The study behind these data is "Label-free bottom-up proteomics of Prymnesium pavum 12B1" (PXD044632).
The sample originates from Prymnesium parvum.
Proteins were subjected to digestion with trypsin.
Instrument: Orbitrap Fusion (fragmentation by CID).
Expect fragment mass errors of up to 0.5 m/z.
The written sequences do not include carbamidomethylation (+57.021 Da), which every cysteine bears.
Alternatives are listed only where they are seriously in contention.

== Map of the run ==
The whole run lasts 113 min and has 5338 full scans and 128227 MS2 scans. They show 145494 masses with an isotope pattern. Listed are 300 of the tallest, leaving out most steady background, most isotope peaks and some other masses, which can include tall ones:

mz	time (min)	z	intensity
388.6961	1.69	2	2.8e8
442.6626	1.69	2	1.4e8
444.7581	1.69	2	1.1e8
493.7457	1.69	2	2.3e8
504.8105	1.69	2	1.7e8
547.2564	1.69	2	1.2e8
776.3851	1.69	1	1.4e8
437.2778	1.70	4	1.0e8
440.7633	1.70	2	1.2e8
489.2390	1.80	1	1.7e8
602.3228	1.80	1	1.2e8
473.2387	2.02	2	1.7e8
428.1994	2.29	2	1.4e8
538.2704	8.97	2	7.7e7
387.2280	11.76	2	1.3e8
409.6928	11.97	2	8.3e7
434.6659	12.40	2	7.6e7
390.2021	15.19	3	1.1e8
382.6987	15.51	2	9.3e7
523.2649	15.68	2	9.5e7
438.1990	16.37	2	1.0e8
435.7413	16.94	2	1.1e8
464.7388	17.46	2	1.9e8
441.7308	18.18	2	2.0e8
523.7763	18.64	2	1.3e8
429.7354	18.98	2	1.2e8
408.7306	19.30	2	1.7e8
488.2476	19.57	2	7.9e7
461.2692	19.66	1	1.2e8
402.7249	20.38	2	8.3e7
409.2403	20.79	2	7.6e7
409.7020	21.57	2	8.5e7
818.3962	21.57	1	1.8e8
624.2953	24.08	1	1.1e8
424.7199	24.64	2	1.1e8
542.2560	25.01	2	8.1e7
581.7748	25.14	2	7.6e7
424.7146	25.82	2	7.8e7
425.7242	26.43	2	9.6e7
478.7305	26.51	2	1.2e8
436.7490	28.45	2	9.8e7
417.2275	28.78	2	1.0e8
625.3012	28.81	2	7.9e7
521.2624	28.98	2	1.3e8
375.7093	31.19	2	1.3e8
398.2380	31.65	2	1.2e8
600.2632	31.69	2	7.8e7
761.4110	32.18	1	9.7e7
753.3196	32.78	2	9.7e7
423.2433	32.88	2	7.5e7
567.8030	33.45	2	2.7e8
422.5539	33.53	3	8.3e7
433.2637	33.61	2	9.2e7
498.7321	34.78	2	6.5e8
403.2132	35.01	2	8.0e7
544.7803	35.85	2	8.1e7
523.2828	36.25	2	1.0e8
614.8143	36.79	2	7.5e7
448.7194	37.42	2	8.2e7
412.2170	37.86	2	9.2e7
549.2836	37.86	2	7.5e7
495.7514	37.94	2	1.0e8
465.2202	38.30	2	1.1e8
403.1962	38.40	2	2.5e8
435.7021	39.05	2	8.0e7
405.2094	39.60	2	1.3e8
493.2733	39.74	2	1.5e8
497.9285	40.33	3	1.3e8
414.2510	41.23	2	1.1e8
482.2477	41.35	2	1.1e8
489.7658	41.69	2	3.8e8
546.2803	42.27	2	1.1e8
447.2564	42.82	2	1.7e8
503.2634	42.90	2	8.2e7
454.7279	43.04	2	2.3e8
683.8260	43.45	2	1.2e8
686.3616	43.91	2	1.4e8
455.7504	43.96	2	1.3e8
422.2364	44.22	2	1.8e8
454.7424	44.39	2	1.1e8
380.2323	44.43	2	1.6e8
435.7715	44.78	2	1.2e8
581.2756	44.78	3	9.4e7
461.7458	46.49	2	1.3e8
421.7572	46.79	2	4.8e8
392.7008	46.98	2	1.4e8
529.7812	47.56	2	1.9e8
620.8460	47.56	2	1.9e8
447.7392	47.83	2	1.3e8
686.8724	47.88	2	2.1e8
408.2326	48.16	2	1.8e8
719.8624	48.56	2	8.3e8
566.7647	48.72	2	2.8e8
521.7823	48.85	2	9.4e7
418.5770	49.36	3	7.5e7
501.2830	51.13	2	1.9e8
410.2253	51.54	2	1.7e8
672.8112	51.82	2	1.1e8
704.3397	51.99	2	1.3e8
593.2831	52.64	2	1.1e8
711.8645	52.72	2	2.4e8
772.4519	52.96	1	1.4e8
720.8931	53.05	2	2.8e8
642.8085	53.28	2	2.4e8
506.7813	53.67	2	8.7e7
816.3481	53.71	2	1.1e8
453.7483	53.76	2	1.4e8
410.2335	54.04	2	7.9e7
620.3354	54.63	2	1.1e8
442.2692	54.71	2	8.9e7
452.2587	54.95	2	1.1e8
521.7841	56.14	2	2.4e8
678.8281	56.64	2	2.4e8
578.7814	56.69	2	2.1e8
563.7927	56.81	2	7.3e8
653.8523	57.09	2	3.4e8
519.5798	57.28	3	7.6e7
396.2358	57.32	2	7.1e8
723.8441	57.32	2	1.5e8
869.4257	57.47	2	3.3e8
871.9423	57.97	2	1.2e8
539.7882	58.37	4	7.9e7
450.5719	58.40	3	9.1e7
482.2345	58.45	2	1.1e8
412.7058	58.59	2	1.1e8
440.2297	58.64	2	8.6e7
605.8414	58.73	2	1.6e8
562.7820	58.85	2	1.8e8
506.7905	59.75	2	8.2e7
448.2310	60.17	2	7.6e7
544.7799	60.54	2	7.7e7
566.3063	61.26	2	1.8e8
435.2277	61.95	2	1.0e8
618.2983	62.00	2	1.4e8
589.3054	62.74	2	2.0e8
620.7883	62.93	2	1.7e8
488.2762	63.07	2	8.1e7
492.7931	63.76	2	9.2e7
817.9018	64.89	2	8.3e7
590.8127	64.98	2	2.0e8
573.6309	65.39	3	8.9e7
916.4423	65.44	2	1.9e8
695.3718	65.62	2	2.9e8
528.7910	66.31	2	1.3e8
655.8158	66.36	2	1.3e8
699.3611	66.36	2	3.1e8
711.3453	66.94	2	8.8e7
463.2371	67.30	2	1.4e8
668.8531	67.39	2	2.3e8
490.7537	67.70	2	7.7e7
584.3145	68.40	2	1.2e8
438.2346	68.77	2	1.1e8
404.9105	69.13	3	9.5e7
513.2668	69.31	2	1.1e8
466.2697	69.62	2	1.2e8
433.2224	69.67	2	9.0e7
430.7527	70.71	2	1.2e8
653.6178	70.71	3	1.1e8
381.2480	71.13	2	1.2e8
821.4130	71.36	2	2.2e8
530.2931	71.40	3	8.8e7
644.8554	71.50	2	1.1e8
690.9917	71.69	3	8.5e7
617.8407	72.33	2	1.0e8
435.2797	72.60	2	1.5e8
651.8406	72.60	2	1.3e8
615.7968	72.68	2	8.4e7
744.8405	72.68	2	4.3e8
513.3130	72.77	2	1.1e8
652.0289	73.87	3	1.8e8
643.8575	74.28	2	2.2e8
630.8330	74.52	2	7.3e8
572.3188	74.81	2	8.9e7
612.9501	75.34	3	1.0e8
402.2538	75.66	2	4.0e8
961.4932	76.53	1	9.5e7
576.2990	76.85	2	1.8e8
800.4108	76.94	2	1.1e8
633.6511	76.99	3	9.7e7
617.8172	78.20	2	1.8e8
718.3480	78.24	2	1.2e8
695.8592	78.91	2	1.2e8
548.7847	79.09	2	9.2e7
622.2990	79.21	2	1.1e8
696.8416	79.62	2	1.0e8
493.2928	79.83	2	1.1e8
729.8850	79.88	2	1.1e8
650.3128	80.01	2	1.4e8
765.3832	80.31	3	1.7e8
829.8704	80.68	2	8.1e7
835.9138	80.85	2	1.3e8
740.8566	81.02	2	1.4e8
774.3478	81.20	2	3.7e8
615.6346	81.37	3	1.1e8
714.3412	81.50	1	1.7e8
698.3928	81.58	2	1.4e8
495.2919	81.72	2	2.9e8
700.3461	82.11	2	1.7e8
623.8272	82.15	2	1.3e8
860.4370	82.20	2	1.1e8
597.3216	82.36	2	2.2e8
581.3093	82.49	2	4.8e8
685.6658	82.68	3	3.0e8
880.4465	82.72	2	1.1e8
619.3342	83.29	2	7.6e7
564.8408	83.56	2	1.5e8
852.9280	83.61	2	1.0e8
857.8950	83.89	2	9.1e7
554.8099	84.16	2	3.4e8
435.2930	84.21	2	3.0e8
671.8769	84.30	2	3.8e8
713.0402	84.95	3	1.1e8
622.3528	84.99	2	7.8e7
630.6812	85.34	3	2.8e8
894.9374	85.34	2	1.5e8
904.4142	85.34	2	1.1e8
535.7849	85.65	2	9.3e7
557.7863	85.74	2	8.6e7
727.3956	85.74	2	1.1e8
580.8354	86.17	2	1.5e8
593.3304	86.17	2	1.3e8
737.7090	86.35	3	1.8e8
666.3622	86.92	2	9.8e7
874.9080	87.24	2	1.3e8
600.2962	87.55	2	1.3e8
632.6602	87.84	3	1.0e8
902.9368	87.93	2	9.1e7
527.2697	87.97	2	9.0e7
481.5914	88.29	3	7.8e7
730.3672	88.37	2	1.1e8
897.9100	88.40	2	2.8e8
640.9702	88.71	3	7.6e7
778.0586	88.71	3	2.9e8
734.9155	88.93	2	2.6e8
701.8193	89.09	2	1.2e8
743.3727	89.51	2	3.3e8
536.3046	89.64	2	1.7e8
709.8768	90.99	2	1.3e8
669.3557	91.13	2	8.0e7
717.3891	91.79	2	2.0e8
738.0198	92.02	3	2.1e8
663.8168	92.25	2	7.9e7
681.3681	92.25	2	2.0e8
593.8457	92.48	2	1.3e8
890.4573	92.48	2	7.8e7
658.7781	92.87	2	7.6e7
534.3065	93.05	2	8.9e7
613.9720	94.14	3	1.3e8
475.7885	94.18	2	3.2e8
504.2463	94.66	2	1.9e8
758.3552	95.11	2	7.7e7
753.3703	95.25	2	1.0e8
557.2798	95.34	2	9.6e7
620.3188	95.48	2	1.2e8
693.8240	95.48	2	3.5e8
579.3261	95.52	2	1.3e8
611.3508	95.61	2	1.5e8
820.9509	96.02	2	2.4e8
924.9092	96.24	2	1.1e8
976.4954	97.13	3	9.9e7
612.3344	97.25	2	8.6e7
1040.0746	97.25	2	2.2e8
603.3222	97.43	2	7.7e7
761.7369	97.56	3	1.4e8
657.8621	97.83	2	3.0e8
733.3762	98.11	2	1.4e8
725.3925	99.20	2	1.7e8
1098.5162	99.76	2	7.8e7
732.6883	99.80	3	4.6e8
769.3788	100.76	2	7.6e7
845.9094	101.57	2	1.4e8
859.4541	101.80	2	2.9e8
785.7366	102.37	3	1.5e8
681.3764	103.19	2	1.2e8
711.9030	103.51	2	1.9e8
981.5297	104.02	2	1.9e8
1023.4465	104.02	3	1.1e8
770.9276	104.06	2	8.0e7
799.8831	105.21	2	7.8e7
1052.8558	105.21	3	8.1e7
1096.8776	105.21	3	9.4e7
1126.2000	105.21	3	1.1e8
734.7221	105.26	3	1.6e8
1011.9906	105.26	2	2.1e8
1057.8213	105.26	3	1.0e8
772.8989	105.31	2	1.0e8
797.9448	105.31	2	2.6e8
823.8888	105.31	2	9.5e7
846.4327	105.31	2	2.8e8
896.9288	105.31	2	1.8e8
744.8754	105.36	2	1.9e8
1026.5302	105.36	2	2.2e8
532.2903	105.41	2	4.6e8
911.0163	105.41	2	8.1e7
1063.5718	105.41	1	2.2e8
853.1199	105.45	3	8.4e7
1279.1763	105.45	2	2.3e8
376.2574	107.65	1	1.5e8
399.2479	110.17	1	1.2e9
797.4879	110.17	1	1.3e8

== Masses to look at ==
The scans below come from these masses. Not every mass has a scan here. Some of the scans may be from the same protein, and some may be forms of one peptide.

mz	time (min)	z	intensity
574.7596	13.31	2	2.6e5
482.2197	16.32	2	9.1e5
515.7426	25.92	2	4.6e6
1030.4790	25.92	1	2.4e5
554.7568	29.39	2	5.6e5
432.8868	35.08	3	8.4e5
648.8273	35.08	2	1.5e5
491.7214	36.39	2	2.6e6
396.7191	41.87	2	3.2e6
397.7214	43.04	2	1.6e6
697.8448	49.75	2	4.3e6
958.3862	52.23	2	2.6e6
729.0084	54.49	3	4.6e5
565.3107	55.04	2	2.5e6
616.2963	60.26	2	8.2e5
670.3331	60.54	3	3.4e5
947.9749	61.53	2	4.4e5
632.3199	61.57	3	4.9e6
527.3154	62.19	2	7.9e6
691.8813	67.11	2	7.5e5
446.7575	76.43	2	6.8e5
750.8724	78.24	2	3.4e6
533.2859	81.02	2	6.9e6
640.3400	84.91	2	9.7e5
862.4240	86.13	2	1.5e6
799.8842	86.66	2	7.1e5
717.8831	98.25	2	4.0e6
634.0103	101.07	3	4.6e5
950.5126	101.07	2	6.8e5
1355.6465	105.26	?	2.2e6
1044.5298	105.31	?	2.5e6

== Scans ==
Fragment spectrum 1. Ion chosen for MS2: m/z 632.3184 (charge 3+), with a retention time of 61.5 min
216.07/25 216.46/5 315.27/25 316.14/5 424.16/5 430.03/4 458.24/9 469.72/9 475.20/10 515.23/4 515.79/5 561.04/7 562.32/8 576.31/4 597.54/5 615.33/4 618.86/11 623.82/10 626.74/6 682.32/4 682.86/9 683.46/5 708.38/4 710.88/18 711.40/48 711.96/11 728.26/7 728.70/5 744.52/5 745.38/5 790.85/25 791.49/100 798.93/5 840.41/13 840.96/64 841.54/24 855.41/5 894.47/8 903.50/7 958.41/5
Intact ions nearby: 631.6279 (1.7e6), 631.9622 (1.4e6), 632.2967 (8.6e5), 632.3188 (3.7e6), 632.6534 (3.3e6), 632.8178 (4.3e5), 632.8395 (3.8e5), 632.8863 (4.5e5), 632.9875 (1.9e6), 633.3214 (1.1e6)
Marked peaks: 744.52 is y8; 469.72 is y10^2 +GH; 682.86 is y15^2; 710.88 is y16^2 +G; 790.85 is y17^2 +C; 840.41 is y18^2 +V; 216.07 is b2 +TN; 315.27 is b3 +V; 475.20 is b4 +C; 576.31 is b12^2; 458.24 is b4-NH3; 515.23 is b5-NH3
Plausible peptides:
* TNVCGGAIALGHPLGASGSR [90%]
Protein: Uncharacterized protein (AB1Y20_002845, A0AB34JAB4)

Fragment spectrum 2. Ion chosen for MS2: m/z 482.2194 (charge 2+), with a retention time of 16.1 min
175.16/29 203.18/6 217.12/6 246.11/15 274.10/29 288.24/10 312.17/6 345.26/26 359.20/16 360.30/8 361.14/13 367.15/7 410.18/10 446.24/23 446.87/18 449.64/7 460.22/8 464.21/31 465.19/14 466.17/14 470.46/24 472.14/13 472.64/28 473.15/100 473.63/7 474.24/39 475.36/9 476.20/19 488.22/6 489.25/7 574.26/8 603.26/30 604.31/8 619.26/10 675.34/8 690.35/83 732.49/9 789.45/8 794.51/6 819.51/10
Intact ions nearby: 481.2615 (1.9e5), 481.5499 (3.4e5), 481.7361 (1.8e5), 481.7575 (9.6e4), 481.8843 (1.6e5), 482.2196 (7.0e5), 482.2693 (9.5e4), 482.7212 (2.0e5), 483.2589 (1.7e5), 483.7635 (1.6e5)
Marked peaks: 175.16 is y1 +R; 288.24 is y2 +L; 345.26 is y3 +G; 603.26 is y5 +EE; 690.35 is y6 +S; 819.51 is y7 +E; 410.18 is y7^2; 274.10 is b3 +SGE; 361.14 is b4 +S; 619.26 is b6 +EE; 789.45 is b8 +GL; 472.14 is b5-H2O; 246.11 is a3; 473.15 is precursor-H2O^2; 604.31 is y5 13C
Plausible peptides:
* SGESEEGLR [99%]
Protein: Vesicle-fusing ATPase (AB1Y20_016670, A0AB34ICB6)

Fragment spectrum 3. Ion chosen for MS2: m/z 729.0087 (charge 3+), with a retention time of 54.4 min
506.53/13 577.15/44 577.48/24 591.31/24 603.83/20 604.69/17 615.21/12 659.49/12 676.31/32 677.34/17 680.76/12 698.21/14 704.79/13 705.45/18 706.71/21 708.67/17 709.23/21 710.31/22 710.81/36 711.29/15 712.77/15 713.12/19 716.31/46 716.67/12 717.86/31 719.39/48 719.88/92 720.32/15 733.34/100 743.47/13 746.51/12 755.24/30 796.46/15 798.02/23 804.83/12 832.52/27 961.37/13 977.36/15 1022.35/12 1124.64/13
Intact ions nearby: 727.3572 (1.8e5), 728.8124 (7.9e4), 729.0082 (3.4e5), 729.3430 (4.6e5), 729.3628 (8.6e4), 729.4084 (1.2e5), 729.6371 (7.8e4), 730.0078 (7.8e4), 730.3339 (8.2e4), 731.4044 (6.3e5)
Marked peaks: 577.15 is y5; 676.31 is y6 +V; 733.34 is y7 +G; 832.52 is y8 +V; 961.37 is y9 +E; 712.77 is y14^2; 798.02 is y16^2 +GN; 591.31 is b6; 755.24 is b16^2; 804.83 is b17^2 +V; 716.31 is y7-NH3; 717.86 is b15-H2O^2; 746.51 is b16-H2O^2; 603.83 is y12^2 or b13-H2O^2
Plausible peptides:
* LHGIAVGNGCSGTEVGVCGGQR [90%]
Protein: Carboxypeptidase (AB1Y20_020105, A0AB34JW57)

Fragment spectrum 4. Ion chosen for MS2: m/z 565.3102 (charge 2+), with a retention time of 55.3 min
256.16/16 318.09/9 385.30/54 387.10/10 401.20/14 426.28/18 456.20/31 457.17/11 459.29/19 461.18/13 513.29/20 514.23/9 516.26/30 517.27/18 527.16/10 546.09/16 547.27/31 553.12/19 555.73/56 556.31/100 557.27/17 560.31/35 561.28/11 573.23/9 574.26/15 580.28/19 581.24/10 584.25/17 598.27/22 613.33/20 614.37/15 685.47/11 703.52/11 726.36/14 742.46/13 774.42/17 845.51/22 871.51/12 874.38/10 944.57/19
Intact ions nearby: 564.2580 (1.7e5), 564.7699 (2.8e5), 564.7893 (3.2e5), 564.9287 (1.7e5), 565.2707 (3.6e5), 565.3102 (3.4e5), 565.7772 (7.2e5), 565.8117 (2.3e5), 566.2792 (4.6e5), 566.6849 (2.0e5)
Marked peaks: 461.18 is y5; 574.26 is y6 +I; 774.42 is y8 +SL; 845.51 is y9 +A; 944.57 is y10 +V; 726.36 is b8; 426.28 is b5-NH3
Plausible peptides:
* GQVASLIGADAK [85%]
* other [15%]
Protein: cysteine desulfurase (AB1Y20_008632, A0AB34IS35)

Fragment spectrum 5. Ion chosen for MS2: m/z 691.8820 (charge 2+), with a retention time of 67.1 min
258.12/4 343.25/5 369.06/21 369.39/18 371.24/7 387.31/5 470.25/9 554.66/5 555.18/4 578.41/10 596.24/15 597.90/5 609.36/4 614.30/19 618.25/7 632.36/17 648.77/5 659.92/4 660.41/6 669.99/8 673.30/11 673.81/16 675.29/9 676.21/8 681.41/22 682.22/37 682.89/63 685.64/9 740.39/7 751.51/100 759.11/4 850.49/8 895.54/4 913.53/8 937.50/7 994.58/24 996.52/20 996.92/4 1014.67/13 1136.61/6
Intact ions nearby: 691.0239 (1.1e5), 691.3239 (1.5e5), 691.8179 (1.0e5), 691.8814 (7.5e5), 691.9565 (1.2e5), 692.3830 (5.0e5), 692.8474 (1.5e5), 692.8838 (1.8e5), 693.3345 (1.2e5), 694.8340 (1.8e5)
Marked peaks: 369.06 is y3 +PPR; 470.25 is y4 +T; 751.51 is y7 +PLA; 850.49 is y8 +V; 937.50 is y9 +S; 994.58 is y10 +G; 597.90 is y12^2 +SI; 632.36 is b7; 913.53 is b10 +PLA; 1014.67 is b11 +T; 258.12 is b3-H2O; 371.24 is b4-H2O; 614.30 is b7-H2O; 895.54 is b10-H2O; 996.52 is b11-H2O; 682.89 is precursor-H2O^2
Plausible peptides:
* STSIGSVPLATPPR [99%]
Protein: PH domain-containing protein (AB1Y20_006535, A0AB34J0X0)

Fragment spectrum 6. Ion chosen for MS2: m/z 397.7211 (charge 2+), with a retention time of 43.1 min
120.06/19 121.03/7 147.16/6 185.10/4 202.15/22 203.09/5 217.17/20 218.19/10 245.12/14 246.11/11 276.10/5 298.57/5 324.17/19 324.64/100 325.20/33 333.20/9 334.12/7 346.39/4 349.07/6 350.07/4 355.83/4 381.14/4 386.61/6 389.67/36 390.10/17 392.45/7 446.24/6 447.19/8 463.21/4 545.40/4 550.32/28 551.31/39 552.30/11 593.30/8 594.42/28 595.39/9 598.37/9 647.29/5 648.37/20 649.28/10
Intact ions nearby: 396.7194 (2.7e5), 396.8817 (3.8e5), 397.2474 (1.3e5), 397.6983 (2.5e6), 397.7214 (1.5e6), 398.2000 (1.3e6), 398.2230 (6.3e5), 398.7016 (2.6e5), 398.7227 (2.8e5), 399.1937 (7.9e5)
Marked peaks: 147.16 is y1 +K; 333.20 is y3 +SV; 446.24 is y4 +I; 593.30 is y5 +F; 202.15 is b2 +SN; 349.07 is b3 +F; 648.37 is b6 +ISV; 185.10 is b2-NH3; 389.67 is precursor-NH3^2; 120.06 is Imm-F; 649.28 is b6 13C
Plausible peptides:
* SNFISVK [99%]
Protein: Vesicle-fusing ATPase (AB1Y20_016670, A0AB34ICB6)

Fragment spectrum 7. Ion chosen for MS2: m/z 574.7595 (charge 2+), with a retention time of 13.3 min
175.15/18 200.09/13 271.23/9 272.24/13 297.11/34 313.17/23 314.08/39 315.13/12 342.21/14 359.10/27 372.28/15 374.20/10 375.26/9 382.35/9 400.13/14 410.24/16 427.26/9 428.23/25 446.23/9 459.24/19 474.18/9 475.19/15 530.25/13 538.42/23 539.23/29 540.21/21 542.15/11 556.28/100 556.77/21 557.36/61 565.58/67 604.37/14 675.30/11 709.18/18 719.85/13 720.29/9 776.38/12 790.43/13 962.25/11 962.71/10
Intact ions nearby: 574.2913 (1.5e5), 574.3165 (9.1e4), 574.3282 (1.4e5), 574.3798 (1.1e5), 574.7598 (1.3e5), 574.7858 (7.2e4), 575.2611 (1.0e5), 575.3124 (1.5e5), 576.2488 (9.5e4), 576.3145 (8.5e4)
Marked peaks: 175.15 is y1 +R; 374.20 is y3 +QA; 475.19 is y4 +T; 604.37 is y5 +E; 675.30 is y6 +A; 790.43 is y7 +D; 359.10 is b4; 474.18 is b5 +D; 446.23 is a5; 565.58 is precursor-H2O^2
Plausible peptides:
* VSGDDAETQAR [99%]
Protein: Calponin-homology (CH) domain-containing protein (AB1Y20_021198, A0AB34JJ08)

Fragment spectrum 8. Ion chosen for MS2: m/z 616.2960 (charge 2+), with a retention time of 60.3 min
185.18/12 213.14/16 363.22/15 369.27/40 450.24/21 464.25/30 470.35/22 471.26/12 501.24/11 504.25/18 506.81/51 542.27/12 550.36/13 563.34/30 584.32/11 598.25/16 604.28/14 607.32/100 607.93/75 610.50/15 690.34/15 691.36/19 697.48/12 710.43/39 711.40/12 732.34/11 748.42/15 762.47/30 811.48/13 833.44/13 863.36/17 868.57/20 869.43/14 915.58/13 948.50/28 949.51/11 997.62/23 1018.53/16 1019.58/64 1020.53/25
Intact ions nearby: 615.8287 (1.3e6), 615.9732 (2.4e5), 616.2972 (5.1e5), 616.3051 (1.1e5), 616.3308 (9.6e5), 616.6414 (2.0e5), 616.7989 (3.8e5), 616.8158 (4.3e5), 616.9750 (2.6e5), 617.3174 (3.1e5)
Marked peaks: 363.22 is y3 +STR; 464.25 is y4 +T; 563.34 is y5 +V; 710.43 is y6 +F; 811.48 is y7 +T; 868.57 is y8 +G; 997.62 is y9 +E; 504.25 is b5-H2O; 607.32 is precursor-H2O^2; 711.40 is y6 13C
Plausible peptides:
* FSEGTFVTSTR [99%]
Protein: PH domain-containing protein (AB1Y20_006535, A0AB34J0X0)

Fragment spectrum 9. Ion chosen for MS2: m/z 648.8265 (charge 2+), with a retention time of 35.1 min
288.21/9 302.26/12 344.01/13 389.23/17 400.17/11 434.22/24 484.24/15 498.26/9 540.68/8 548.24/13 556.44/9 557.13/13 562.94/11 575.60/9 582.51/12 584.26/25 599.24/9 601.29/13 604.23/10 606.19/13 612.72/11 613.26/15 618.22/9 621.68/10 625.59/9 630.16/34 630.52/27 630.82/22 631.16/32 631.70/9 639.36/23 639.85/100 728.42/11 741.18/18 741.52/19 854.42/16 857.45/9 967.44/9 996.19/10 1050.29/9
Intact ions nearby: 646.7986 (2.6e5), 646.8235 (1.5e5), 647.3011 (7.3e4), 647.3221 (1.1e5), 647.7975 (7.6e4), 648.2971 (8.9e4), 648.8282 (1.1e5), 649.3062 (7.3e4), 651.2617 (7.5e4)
Marked peaks: 498.26 is y4; 613.26 is y5 +D; 741.52 is y6 +Q; 854.42 is y7 +L; 967.44 is y8 +L; 484.24 is y8^2; 556.44 is b5; 302.26 is a3; 639.85 is precursor-H2O^2
Plausible peptides:
* VTELLQDEHGR [99%]
Protein: Cytochrome b5 heme-binding domain-containing protein (AB1Y20_001337, A0AB34KB47)

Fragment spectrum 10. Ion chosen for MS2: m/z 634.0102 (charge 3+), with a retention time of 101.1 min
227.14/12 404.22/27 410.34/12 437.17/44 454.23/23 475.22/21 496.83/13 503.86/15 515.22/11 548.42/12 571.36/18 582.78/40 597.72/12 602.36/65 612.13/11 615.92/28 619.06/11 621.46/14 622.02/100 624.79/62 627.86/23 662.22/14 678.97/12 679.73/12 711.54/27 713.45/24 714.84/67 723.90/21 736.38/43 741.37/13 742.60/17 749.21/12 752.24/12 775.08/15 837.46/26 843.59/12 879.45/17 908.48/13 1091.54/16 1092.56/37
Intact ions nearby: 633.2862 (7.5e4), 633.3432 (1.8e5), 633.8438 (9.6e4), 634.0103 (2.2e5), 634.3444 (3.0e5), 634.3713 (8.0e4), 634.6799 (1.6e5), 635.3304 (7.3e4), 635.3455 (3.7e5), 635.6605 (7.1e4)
Marked peaks: 404.22 is y3 +NDR; 475.22 is y4 +A; 622.02 is y5 +F; 736.38 is y7 +GG; 837.46 is y8 +T; 908.48 is y9 +A; 723.90 is y14^2; 454.23 is b4; 879.45 is b8; 496.83 is b9^2 +L; 582.78 is b11^2 +AT; 713.45 is b14^2 +GGF; 749.21 is b15^2 +A; 714.84 is y14-H2O^2; 602.36 is b12-H2O^2 or y12-H2O^2; 662.22 is y6-NH3 or b6-NH3
Plausible peptides:
* QLLVPQTVLATGGFANDR [99%]
Protein: Cytochrome b5 heme-binding domain-containing protein (AB1Y20_001337, A0AB34KB47)

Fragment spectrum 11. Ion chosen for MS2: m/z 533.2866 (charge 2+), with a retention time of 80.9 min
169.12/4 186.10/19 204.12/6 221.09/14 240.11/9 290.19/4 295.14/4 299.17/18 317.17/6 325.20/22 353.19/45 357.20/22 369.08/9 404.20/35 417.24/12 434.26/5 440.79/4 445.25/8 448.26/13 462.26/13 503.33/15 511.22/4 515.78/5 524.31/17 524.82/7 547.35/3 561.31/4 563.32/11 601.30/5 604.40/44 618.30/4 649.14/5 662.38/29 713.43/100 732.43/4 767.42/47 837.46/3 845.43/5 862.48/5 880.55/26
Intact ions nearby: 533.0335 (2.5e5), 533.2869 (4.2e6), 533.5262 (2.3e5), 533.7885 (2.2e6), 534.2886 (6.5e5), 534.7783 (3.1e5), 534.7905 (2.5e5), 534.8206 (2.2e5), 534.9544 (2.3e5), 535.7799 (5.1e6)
Marked peaks: 204.12 is y2 +GK; 317.17 is y3 +L; 448.26 is y4 +M; 547.35 is y5 +V; 604.40 is y6 +G; 767.42 is y7 +Y; 880.55 is y8 +L; 440.79 is y8^2; 186.10 is b2 +AN; 299.17 is b3 +L; 462.26 is b4 +Y; 618.30 is b6 +GV; 862.48 is b8 +ML; 169.12 is b2-NH3; 445.25 is b4-NH3; 601.30 is b6-NH3; 732.43 is b7-NH3; 845.43 is b8-NH3; 434.26 is a4; 524.31 is precursor-H2O^2
Plausible peptides:
* ANLYGVMLGK [99%]
Protein: Phospholipase B-like (AB1Y20_002655, A0AB34J9S3)

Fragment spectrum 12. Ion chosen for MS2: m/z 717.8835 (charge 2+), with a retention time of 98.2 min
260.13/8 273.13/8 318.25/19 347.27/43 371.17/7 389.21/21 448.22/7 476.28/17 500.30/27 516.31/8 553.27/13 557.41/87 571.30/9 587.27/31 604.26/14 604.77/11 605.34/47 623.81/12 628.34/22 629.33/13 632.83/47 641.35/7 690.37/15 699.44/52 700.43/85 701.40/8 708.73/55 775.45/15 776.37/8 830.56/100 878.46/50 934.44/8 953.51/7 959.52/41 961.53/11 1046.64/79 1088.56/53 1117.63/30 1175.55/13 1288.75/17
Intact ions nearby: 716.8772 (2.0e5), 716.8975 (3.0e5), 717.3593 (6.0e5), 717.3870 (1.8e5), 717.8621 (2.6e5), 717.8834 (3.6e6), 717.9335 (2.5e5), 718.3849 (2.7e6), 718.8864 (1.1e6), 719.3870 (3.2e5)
Marked peaks: 260.13 is y2 +LK; 347.27 is y3 +S; 557.41 is y5 +PI; 830.56 is y7 +IC; 959.52 is y8 +E; 1046.64 is y9 +S; 1117.63 is y10 +A; 632.83 is y11^2 +F; 318.25 is b3 +GIF; 389.21 is b4 +A; 476.28 is b5 +S; 605.34 is b6 +E; 878.46 is b8 +IC; 1088.56 is b10 +PI; 1175.55 is b11 +S; 1288.75 is b12 +L; 371.17 is b4-H2O; 587.27 is b6-H2O; 448.22 is a5; 700.43 is b7-H2O or y6-NH3; 708.73 is precursor-H2O^2
Plausible peptides:
* GIFASEICPISLK [99%]
Protein: Uncharacterized protein (AB1Y20_002845, A0AB34JAB4)

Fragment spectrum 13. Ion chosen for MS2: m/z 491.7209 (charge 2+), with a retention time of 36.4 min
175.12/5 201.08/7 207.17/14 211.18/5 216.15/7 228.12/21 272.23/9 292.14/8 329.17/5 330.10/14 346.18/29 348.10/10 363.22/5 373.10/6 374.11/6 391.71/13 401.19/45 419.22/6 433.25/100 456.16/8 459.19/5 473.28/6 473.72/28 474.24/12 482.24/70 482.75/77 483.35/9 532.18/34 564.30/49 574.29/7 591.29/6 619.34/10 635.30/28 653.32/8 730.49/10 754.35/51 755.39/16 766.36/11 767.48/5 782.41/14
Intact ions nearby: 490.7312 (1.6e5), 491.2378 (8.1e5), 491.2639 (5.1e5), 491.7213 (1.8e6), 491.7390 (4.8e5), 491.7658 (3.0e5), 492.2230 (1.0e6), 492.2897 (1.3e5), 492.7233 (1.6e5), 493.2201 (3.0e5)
Marked peaks: 175.12 is y1 +R; 346.18 is y3 +GN; 433.25 is y4 +S; 564.30 is y5 +M; 635.30 is y6 +A; 782.41 is y7 +F; 391.71 is y7^2; 201.08 is b2 +EA; 348.10 is b3 +F; 419.22 is b4 +A; 272.23 is y2-NH3; 329.17 is y3-NH3; 330.10 is b3-H2O; 401.19 is b4-H2O; 532.18 is b5-H2O; 619.34 is b6-H2O; 482.75 is precursor-H2O^2
Plausible peptides:
* EAFAMSGNR [99%]
Protein: Phospholipase B-like (AB1Y20_002655, A0AB34J9S3)

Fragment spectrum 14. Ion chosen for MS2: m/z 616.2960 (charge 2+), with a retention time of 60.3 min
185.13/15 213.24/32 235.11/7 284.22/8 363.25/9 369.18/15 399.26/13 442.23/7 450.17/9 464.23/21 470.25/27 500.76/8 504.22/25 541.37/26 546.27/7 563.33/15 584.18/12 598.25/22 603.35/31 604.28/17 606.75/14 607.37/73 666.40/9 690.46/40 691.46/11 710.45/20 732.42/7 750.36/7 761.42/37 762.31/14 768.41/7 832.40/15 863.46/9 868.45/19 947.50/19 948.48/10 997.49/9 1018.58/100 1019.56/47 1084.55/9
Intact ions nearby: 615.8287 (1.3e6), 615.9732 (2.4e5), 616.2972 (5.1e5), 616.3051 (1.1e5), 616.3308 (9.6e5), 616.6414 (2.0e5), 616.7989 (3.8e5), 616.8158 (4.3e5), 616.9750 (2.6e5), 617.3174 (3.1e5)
The same precursor as scan 8 and at about the same time. The peaks in common include that scan's y3, y4, y5, y6, y8 and y9.
Marked peaks: 363.25 is y3 +STR; 464.23 is y4 +T; 563.33 is y5 +V; 710.45 is y6 +F; 868.45 is y8 +GT; 997.49 is y9 +E; 1084.55 is y10 +S; 235.11 is b2 +FS; 768.41 is b7; 546.27 is y5-NH3; 504.22 is b5-H2O; 750.36 is b7-H2O; 607.37 is precursor-H2O^2
Plausible peptides:
* FSEGTFVTSTR [99%]
Protein: PH domain-containing protein (AB1Y20_006535, A0AB34J0X0)

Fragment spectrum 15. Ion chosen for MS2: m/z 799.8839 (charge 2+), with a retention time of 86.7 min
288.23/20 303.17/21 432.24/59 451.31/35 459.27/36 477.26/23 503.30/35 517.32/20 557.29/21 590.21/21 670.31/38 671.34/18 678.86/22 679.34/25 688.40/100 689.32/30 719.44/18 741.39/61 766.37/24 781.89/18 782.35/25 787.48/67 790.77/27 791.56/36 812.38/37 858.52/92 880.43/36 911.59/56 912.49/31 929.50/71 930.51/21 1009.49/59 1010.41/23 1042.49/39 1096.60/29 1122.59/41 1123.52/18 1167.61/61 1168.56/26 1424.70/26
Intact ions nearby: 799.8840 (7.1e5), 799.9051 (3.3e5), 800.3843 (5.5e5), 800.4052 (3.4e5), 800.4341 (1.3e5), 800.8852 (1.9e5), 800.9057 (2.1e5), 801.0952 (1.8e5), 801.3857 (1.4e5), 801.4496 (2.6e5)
Marked peaks: 288.23 is y2 +IR; 451.31 is y3 +Y; 766.37 is y6 +DEA; 880.43 is y7 +N; 1009.49 is y8 +E; 1122.59 is y9 +L; 678.86 is y11^2 +YA; 477.26 is b4; 590.21 is b5 +L; 719.44 is b6 +E; 1424.70 is b12; 459.27 is b4-H2O; 790.77 is precursor-H2O^2; 1010.41 is y8 13C; 1123.52 is y9 13C
Plausible peptides:
* EIYALENDEAYIR [99%]
Protein: peptidylprolyl isomerase (AB1Y20_009641, A0AB34K0Y8)

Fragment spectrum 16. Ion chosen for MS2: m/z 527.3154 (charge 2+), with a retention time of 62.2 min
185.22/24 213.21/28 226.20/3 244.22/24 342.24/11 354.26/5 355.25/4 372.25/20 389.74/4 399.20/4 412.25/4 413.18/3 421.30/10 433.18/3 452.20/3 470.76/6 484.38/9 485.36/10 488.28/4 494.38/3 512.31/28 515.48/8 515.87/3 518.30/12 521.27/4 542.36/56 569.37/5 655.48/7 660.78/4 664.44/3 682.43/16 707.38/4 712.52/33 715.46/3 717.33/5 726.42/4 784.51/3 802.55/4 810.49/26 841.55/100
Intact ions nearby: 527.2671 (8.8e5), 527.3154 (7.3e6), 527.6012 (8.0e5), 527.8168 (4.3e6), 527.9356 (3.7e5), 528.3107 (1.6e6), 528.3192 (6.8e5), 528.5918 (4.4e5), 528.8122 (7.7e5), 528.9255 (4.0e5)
Marked peaks: 244.22 is y2 +PK; 372.25 is y3 +Q; 485.36 is y4 +L; 542.36 is y5 +G; 655.48 is y6 +L; 712.52 is y7 +G; 841.55 is y8 +E; 421.30 is y8^2; 213.21 is b2 +LV; 342.24 is b3 +E; 399.20 is b4 +G; 512.31 is b5 +L; 569.37 is b6 +G; 682.43 is b7 +L; 810.49 is b8 +Q; 226.20 is y2-H2O; 354.26 is y3-H2O; 494.38 is b5-H2O; 664.44 is b7-H2O; 185.22 is a2; 484.38 is a5; 518.30 is precursor-H2O^2
Plausible peptides:
* LVEGLGLQPK [99%]
Protein: Phospholipase B-like (AB1Y20_002655, A0AB34J9S3)

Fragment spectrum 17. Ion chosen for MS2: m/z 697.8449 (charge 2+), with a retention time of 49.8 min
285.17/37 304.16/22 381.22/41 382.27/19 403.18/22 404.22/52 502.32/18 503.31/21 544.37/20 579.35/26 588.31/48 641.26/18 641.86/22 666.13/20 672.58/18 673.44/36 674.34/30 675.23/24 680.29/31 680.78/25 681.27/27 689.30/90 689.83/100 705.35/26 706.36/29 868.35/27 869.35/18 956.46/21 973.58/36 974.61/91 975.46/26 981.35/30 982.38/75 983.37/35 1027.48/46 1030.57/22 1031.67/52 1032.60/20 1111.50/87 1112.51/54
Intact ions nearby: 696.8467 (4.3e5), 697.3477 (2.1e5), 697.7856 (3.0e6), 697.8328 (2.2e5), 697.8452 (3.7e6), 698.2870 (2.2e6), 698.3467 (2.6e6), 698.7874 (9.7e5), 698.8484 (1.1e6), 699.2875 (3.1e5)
Marked peaks: 403.18 is y4-NH3
Plausible peptides:
* VIGVAYEQDGSTR [60%]
* other [40%]
Protein: Cytochrome b5 heme-binding domain-containing protein (AB1Y20_001337, A0AB34KB47), if the peptide is right

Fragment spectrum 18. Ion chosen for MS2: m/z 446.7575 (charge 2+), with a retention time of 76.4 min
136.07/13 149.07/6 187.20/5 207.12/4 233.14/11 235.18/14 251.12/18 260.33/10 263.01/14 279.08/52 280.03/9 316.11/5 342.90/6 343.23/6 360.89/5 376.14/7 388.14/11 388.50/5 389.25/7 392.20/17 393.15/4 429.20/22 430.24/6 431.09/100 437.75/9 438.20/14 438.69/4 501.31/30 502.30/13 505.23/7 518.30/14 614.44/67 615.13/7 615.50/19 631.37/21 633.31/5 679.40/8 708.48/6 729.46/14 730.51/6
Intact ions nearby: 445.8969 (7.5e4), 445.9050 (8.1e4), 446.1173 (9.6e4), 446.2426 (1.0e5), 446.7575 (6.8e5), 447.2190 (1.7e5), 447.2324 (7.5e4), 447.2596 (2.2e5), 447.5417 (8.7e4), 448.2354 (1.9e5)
Marked peaks: 260.33 is y2 +IK; 388.14 is y3 +Q; 501.31 is y4 +L; 614.44 is y5 +I; 729.46 is y6 +D; 279.08 is b2 +YD; 392.20 is b3 +I; 505.23 is b4 +L; 633.31 is b5 +Q; 251.12 is a2; 437.75 is precursor-H2O^2; 393.15 is b3 13C; 502.30 is y4 13C; 730.51 is y6 13C
Plausible peptides:
* YDILQIK [99%]
Protein: Vesicle-fusing ATPase (AB1Y20_016670, A0AB34ICB6)

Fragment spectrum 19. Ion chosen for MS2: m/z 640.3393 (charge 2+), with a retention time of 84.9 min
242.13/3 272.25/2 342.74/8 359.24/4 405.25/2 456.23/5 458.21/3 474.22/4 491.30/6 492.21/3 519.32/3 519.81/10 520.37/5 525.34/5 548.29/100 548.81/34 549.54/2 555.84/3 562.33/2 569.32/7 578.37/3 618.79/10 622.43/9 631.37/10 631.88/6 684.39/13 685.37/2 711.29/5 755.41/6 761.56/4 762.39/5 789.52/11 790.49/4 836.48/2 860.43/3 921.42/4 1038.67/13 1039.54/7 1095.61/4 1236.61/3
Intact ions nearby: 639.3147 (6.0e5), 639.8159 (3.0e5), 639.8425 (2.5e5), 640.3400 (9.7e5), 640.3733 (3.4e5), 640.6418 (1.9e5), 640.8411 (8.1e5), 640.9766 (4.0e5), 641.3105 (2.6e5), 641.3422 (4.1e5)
Marked peaks: 359.24 is y3 +PSR; 569.32 is y5 +PL; 755.41 is y7 +DA; 1095.61 is y10 +PGW; 548.29 is y10^2; 525.34 is b5; 711.29 is b7 +DA; 921.42 is b9 +PL; 622.43 is y6-H2O or b6-H2O; 631.37 is precursor-H2O^2
Plausible peptides:
* ALPGWDAPLPSR [80%]
* ALPGWADPLPSR [5%]
* other [15%]
Protein: Carboxypeptidase (AB1Y20_020105, A0AB34JW57), if the peptide is right

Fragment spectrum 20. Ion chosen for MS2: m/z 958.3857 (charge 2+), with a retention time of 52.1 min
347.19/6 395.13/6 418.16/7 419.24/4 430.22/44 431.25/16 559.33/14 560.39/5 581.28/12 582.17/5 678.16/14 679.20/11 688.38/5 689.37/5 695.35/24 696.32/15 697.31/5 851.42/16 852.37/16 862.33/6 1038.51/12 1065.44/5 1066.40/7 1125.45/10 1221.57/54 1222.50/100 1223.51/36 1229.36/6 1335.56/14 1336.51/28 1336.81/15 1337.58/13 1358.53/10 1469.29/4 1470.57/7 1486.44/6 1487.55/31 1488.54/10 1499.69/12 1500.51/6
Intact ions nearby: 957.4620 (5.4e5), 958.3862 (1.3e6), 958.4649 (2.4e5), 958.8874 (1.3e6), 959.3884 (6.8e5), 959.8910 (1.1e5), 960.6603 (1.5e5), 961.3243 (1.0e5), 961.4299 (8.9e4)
Marked peaks: 430.22 is y4; 559.33 is y5 +E; 688.38 is y6 +E; 851.42 is y7 +Y; 1221.57 is y11; 1335.56 is y12 +N; 347.19 is b3 +ADC; 418.16 is b4 +A; 581.28 is b5 +Y; 695.35 is b6 +N; 1065.44 is b10; 1486.44 is b13 +YEE; 678.16 is b6-NH3; 862.33 is b8-NH3; 431.25 is y4 13C; 560.39 is y5 13C; 582.17 is b5 13C
Plausible peptides:
* ADCAYNPSGEYEEPASR [99%]
Protein: Phospholipase B-like (AB1Y20_002655, A0AB34J9S3)

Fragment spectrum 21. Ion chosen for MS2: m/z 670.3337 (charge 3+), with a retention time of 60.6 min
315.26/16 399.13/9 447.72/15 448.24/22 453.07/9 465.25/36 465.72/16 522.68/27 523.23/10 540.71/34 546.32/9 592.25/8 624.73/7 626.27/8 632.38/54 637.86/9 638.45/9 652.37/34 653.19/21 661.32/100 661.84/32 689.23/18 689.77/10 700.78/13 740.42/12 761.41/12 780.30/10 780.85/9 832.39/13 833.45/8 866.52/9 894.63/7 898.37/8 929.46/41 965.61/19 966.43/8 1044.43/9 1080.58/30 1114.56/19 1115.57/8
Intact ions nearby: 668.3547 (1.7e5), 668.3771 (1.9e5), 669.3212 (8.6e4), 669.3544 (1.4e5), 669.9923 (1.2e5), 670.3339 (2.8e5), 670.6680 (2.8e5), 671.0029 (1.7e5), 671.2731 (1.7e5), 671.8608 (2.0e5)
Marked peaks: 632.38 is y6; 761.41 is y7 +E; 832.39 is y8 +A; 929.46 is y9 +P; 465.25 is y9^2; 1044.43 is y10 +D; 522.68 is y10^2; 866.52 is b8; 965.61 is b9 +V; 1080.58 is b10 +D; 540.71 is b10^2; 624.73 is b12^2 +PA; 689.23 is b13^2 +E; 833.45 is y8 13C; 966.43 is b9 13C
Plausible peptides:
* VQVHPTGFVDPAEPEASTK [90%]
Protein: Cytochrome b5 heme-binding domain-containing protein (AB1Y20_001337, A0AB34KB47)

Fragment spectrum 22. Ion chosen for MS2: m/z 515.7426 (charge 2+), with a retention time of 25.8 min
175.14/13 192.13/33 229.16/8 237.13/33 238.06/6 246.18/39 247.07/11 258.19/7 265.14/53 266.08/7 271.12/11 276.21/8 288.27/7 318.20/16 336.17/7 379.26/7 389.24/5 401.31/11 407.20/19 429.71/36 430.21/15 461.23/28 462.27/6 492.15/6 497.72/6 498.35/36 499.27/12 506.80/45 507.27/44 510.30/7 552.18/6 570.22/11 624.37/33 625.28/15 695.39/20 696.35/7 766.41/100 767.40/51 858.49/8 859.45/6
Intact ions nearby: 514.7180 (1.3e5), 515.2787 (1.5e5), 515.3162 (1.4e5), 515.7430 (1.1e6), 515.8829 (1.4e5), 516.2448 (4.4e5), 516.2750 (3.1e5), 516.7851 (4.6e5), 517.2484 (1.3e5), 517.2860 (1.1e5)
Marked peaks: 461.23 is y5; 624.37 is y6 +Y; 695.39 is y7 +A; 766.41 is y8 +A; 265.14 is b2 +YT; 336.17 is b3 +A; 407.20 is b4 +A; 570.22 is b5 +Y; 258.19 is y3-NH3; 318.20 is b3-H2O; 389.24 is b4-H2O; 552.18 is b5-H2O; 237.13 is a2; 379.26 is a4; 506.80 is precursor-H2O^2; 462.27 is y5 13C; 625.28 is y6 13C; 696.35 is y7 13C; 767.40 is y8 13C
Plausible peptides:
* YTAAYGEAGK [90%]
Protein: Phospholipase B-like (AB1Y20_002655, A0AB34J9S3)

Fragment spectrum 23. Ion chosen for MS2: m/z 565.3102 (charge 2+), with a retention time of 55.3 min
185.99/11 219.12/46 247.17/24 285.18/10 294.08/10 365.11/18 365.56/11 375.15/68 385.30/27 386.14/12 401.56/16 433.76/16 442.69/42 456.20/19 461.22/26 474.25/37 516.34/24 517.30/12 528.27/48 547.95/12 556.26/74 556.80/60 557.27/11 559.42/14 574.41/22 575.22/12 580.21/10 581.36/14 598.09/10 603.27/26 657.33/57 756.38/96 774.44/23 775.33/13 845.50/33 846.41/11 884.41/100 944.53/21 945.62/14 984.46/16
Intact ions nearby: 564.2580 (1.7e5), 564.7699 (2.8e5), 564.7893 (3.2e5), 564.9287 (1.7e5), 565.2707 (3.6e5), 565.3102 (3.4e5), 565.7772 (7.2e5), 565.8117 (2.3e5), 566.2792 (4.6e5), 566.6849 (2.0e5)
Same precursor as scan 4 and at about the same time. Shared peaks include scan 4's y5, y6, y8, y9 and y10.
Marked peaks: 461.22 is y5; 574.41 is y6 +I; 774.44 is y8 +SL; 845.50 is y9 +A; 944.53 is y10 +V; 185.99 is b2 +GQ; 285.18 is b3 +V; 556.80 is precursor-H2O^2; 775.33 is y8 13C; 846.41 is y9 13C; 945.62 is y10 13C
Plausible peptides:
* GQVASLIGADAK [65%]
* other [35%]
Protein: cysteine desulfurase (AB1Y20_008632, A0AB34IS35), if the peptide is right

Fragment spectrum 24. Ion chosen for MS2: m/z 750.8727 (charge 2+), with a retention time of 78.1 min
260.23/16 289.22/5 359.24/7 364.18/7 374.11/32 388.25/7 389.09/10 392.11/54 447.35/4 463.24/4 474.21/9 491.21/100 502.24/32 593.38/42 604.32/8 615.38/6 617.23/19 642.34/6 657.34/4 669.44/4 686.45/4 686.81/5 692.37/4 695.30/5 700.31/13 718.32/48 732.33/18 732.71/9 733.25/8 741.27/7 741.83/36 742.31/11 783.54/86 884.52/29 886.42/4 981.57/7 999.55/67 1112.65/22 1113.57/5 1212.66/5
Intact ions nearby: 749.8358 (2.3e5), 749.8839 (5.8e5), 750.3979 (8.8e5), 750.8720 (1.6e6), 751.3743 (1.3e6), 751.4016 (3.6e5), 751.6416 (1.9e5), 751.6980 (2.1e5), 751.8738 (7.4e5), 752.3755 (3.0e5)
Marked peaks: 289.22 is y2 +NR; 388.25 is y3 +V; 615.38 is y5 +LN; 686.45 is y6 +A; 783.54 is y7 +P; 392.11 is y7^2; 884.52 is y8 +T; 999.55 is y9 +D; 1112.65 is y10 +I; 686.81 is y12^2 +ME; 260.23 is b3 +AGM; 389.09 is b4 +E; 617.23 is b6 +ID; 718.32 is b7 +T; 886.42 is b9 +PA; 1113.57 is b11 +LN; 1212.66 is b12 +V; 669.44 is y6-NH3; 700.31 is b7-H2O; 474.21 is a5; 502.24 is b5 or y4; 741.83 is precursor-H2O^2
Plausible peptides:
* AGMEIDTPALNVNR [99%]
Protein: Uncharacterized protein (AB1Y20_002845, A0AB34JAB4)

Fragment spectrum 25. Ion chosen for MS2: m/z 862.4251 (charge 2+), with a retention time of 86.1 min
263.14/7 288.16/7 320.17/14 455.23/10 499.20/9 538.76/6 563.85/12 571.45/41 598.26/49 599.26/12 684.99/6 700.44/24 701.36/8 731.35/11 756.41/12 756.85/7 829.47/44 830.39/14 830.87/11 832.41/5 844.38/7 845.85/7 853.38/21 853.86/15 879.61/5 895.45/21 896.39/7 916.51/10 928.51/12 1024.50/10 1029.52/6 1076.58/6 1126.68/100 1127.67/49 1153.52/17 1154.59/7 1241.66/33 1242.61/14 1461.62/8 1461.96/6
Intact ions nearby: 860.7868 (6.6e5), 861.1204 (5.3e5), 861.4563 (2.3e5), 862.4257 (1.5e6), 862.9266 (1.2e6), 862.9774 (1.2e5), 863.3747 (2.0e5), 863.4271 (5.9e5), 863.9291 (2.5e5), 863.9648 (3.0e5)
Marked peaks: 288.16 is y2 +LR; 571.45 is y5 +PSV; 700.44 is y6 +E; 829.47 is y7 +E; 928.51 is y8 +V; 1029.52 is y9 +T; 1126.68 is y10 +P; 563.85 is y10^2; 1241.66 is y11 +D; 1461.62 is y13 +GY; 731.35 is y13^2; 263.14 is b2 +VY; 320.17 is b3 +G; 598.26 is b5 +YD; 895.45 is b8 +PTV; 1024.50 is b9 +E; 1153.52 is b10 +E; 455.23 is a4; 853.38 is precursor-H2O^2; 599.26 is b5 13C; 701.36 is y6 13C; 830.39 is y7 13C; 896.39 is b8 13C; 1127.67 is y10 13C; 1154.59 is b10 13C; 1242.61 is y11 13C
Plausible peptides:
* VYGYDPTVEEPSVLR [99%]
Protein: Ankyrin repeat domain-containing protein (AB1Y20_019379, A0AB34JUT9)

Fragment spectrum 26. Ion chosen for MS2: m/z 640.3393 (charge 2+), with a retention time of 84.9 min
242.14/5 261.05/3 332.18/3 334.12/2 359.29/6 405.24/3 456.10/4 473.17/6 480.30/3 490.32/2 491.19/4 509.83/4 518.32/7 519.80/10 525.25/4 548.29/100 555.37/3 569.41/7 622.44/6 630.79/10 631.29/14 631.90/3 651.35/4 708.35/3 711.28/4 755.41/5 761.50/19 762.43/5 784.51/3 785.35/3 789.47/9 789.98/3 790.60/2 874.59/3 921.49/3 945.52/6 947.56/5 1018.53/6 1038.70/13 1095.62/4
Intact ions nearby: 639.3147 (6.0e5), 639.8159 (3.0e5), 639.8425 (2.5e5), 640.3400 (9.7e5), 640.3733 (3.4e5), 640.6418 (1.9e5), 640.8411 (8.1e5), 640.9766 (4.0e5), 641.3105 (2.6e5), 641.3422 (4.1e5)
Marked peaks: 359.29 is y3 +PSR; 569.41 is y5 +PL; 755.41 is y7 +DA; 1095.62 is y10 +PGW; 548.29 is y10^2; 525.25 is b5; 711.28 is b7 +DA; 921.49 is b9 +PL; 1018.53 is b10 +P; 631.29 is precursor-H2O^2
Plausible peptides:
* ALPGWDAPLPSR [85%]
* ALGPWDAPLPSR [5%]
Protein: Carboxypeptidase (AB1Y20_020105, A0AB34JW57)

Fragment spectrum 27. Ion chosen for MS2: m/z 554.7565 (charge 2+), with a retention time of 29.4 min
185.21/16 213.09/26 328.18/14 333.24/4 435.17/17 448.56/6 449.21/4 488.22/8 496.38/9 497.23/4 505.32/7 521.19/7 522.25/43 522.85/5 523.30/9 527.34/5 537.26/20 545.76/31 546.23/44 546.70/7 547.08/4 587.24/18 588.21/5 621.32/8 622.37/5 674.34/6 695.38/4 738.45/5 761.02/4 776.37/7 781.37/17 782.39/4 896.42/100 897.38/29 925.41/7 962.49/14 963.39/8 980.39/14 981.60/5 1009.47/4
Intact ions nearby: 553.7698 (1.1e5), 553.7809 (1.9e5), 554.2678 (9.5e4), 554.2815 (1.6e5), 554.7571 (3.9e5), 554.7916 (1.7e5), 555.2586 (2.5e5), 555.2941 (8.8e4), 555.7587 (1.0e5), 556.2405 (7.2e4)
Marked peaks: 435.17 is y3 +CQK; 522.25 is y4 +S; 621.32 is y5 +V; 781.37 is y6 +C; 896.42 is y7 +D; 1009.47 is y8 +L; 213.09 is b2 +VL; 328.18 is b3 +D; 488.22 is b4 +C; 587.24 is b5 +V; 674.34 is b6 +S; 962.49 is b8 +CQ; 496.38 is y8-H2O^2; 185.21 is a2; 546.23 is precursor-H2O^2; 588.21 is b5 13C; 782.39 is y6 13C; 897.38 is y7 13C; 963.39 is b8 13C
Plausible peptides:
* VLDCVSCQK [99%]
Protein: Cytochrome b5 heme-binding domain-containing protein (AB1Y20_001337, A0AB34KB47)

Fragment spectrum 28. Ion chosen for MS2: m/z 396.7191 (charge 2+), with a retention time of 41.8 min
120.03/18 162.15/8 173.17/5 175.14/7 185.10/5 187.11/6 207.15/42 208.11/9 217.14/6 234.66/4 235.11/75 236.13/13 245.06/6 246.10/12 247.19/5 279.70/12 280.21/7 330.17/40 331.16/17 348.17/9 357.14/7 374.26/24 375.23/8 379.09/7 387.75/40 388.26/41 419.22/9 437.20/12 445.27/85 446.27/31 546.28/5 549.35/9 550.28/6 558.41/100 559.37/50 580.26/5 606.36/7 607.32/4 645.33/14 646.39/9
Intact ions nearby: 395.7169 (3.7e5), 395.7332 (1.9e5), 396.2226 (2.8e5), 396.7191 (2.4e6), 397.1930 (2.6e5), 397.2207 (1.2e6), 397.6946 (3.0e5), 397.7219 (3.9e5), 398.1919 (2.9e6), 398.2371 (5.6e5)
Marked peaks: 175.14 is y1 +R; 246.10 is y2 +A; 374.26 is y3 +Q; 445.27 is y4 +A; 558.41 is y5 +I; 279.70 is y5^2; 645.33 is y6 +S; 235.11 is b2 +FS; 348.17 is b3 +I; 419.22 is b4 +A; 357.14 is y3-NH3; 217.14 is b2-H2O; 330.17 is b3-H2O; 207.15 is a2; 387.75 is precursor-H2O^2; 375.23 is y3 13C; 446.27 is y4 13C; 559.37 is y5 13C
Plausible peptides:
* FSIAQAR [99%]
Protein: Vesicle-fusing ATPase (AB1Y20_016670, A0AB34ICB6)

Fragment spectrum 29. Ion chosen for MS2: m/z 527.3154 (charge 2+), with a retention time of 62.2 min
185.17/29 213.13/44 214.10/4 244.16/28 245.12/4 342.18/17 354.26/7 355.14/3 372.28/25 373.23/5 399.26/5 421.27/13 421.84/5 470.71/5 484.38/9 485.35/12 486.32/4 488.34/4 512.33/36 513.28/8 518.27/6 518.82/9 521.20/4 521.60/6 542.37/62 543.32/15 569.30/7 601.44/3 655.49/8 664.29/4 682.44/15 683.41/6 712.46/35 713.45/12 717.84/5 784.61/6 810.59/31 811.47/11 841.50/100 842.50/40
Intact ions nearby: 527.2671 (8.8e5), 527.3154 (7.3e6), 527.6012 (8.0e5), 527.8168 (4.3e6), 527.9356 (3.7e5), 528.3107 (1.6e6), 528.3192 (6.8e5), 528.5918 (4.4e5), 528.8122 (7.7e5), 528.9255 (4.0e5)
The same precursor as scan 16 and at about the same time. Recurring here: that scan's y2, y3, y4, y5, y6, y7, y8 and y8^2.
Marked peaks: 244.16 is y2 +PK; 372.28 is y3 +Q; 485.35 is y4 +L; 542.37 is y5 +G; 655.49 is y6 +L; 712.46 is y7 +G; 841.50 is y8 +E; 421.27 is y8^2; 470.71 is y9^2 +V; 213.13 is b2 +LV; 342.18 is b3 +E; 399.26 is b4 +G; 512.33 is b5 +L; 569.30 is b6 +G; 682.44 is b7 +L; 810.59 is b8 +Q; 354.26 is y3-H2O; 185.17 is a2; 484.38 is a5; 373.23 is y3 13C; 486.32 is y4 13C; 513.28 is b5 13C; 543.32 is y5 13C; 683.41 is b7 13C; 713.45 is y7 13C; 811.47 is b8 13C; 842.50 is y8 13C
Plausible peptides:
* LVEGLGLQPK [99%]
Protein: Phospholipase B-like (AB1Y20_002655, A0AB34J9S3)

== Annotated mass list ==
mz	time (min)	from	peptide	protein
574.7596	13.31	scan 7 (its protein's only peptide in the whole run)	VSGDDAETQAR	Calponin-homology (CH) domain-containing protein (A0AB34JJ08) (rests on one peptide)
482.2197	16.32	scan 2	SGESEEGLR	Vesicle-fusing ATPase (A0AB34ICB6)
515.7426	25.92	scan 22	YTAAYGEAGK	Phospholipase B-like (A0AB34J9S3)
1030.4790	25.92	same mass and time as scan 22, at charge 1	YTAAYGEAGK	Phospholipase B-like (A0AB34J9S3)
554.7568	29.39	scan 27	VLDCVSCQK	Cytochrome b5 heme-binding domain-containing protein (A0AB34KB47)
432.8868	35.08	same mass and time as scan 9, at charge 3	VTELLQDEHGR	Cytochrome b5 heme-binding domain-containing protein (A0AB34KB47)
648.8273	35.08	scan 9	VTELLQDEHGR	Cytochrome b5 heme-binding domain-containing protein (A0AB34KB47)
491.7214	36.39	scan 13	EAFAMSGNR	Phospholipase B-like (A0AB34J9S3)
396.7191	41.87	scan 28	FSIAQAR	Vesicle-fusing ATPase (A0AB34ICB6)
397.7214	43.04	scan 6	SNFISVK	Vesicle-fusing ATPase (A0AB34ICB6)
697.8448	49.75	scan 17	VIGVAYEQDGSTR (uncertain)	Cytochrome b5 heme-binding domain-containing protein (A0AB34KB47), if the peptide is right
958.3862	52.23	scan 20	ADCAYNPSGEYEEPASR	Phospholipase B-like (A0AB34J9S3)
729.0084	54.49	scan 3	LHGIAVGNGCSGTEVGVCGGQR	Carboxypeptidase (A0AB34JW57)
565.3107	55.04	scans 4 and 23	GQVASLIGADAK	cysteine desulfurase (A0AB34IS35)
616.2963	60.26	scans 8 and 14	FSEGTFVTSTR	PH domain-containing protein (A0AB34J0X0)
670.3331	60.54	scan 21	VQVHPTGFVDPAEPEASTK	Cytochrome b5 heme-binding domain-containing protein (A0AB34KB47)
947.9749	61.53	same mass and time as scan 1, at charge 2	TNVCGGAIALGHPLGASGSR	Uncharacterized protein (A0AB34JAB4)
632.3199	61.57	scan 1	TNVCGGAIALGHPLGASGSR	Uncharacterized protein (A0AB34JAB4)
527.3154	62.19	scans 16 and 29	LVEGLGLQPK	Phospholipase B-like (A0AB34J9S3)
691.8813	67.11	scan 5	STSIGSVPLATPPR	PH domain-containing protein (A0AB34J0X0)
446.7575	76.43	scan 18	YDILQIK	Vesicle-fusing ATPase (A0AB34ICB6)
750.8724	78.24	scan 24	AGMEIDTPALNVNR	Uncharacterized protein (A0AB34JAB4)
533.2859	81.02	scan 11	ANLYGVMLGK	Phospholipase B-like (A0AB34J9S3)
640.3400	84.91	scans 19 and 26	ALPGWDAPLPSR	Carboxypeptidase (A0AB34JW57)
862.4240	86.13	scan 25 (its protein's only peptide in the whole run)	VYGYDPTVEEPSVLR	Ankyrin repeat domain-containing protein (A0AB34JUT9) (rests on one peptide)
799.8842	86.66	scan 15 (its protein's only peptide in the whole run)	EIYALENDEAYIR	peptidylprolyl isomerase (A0AB34K0Y8) (rests on one peptide)
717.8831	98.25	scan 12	GIFASEICPISLK	Uncharacterized protein (A0AB34JAB4)
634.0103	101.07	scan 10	QLLVPQTVLATGGFANDR	Cytochrome b5 heme-binding domain-containing protein (A0AB34KB47)
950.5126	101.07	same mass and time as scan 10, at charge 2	QLLVPQTVLATGGFANDR	Cytochrome b5 heme-binding domain-containing protein (A0AB34KB47)
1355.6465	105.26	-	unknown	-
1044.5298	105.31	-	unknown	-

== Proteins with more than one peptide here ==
- Scans 1, 12 and 24: 3 peptides of Uncharacterized protein (AB1Y20_002845, A0AB34JAB4). These scans cover residues 75-88, 197-209 and 340-359 of its 395 residues.
- Scans 2, 6, 18 and 28: 4 peptides of Vesicle-fusing ATPase (AB1Y20_016670, A0AB34ICB6). These scans cover residues 62-68, 326-334, 425-431 and 584-590 of its 800 residues.
- Scans 3 and 26: 2 peptides of Carboxypeptidase (AB1Y20_020105, A0AB34JW57). These scans cover residues 32-43 and 202-223 of its 460 residues. Scan 19 may belong here too.
- Scans 5, 8 and 14: 2 peptides of PH domain-containing protein (AB1Y20_006535, A0AB34J0X0). These scans cover residues 111-124 and 546-556 of its 738 residues.
- Scans 9, 10, 21 and 27: 4 peptides of Cytochrome b5 heme-binding domain-containing protein (AB1Y20_001337, A0AB34KB47). These scans cover residues 352-360, 708-718, 732-749 and 794-812 of its 1132 residues. Scan 17 may belong here too.
- Scans 11, 13, 16, 20, 22 and 29: 5 peptides of Phospholipase B-like (AB1Y20_002655, A0AB34J9S3). These scans cover residues 49-58, 142-167 and 269-288 of its 307 residues.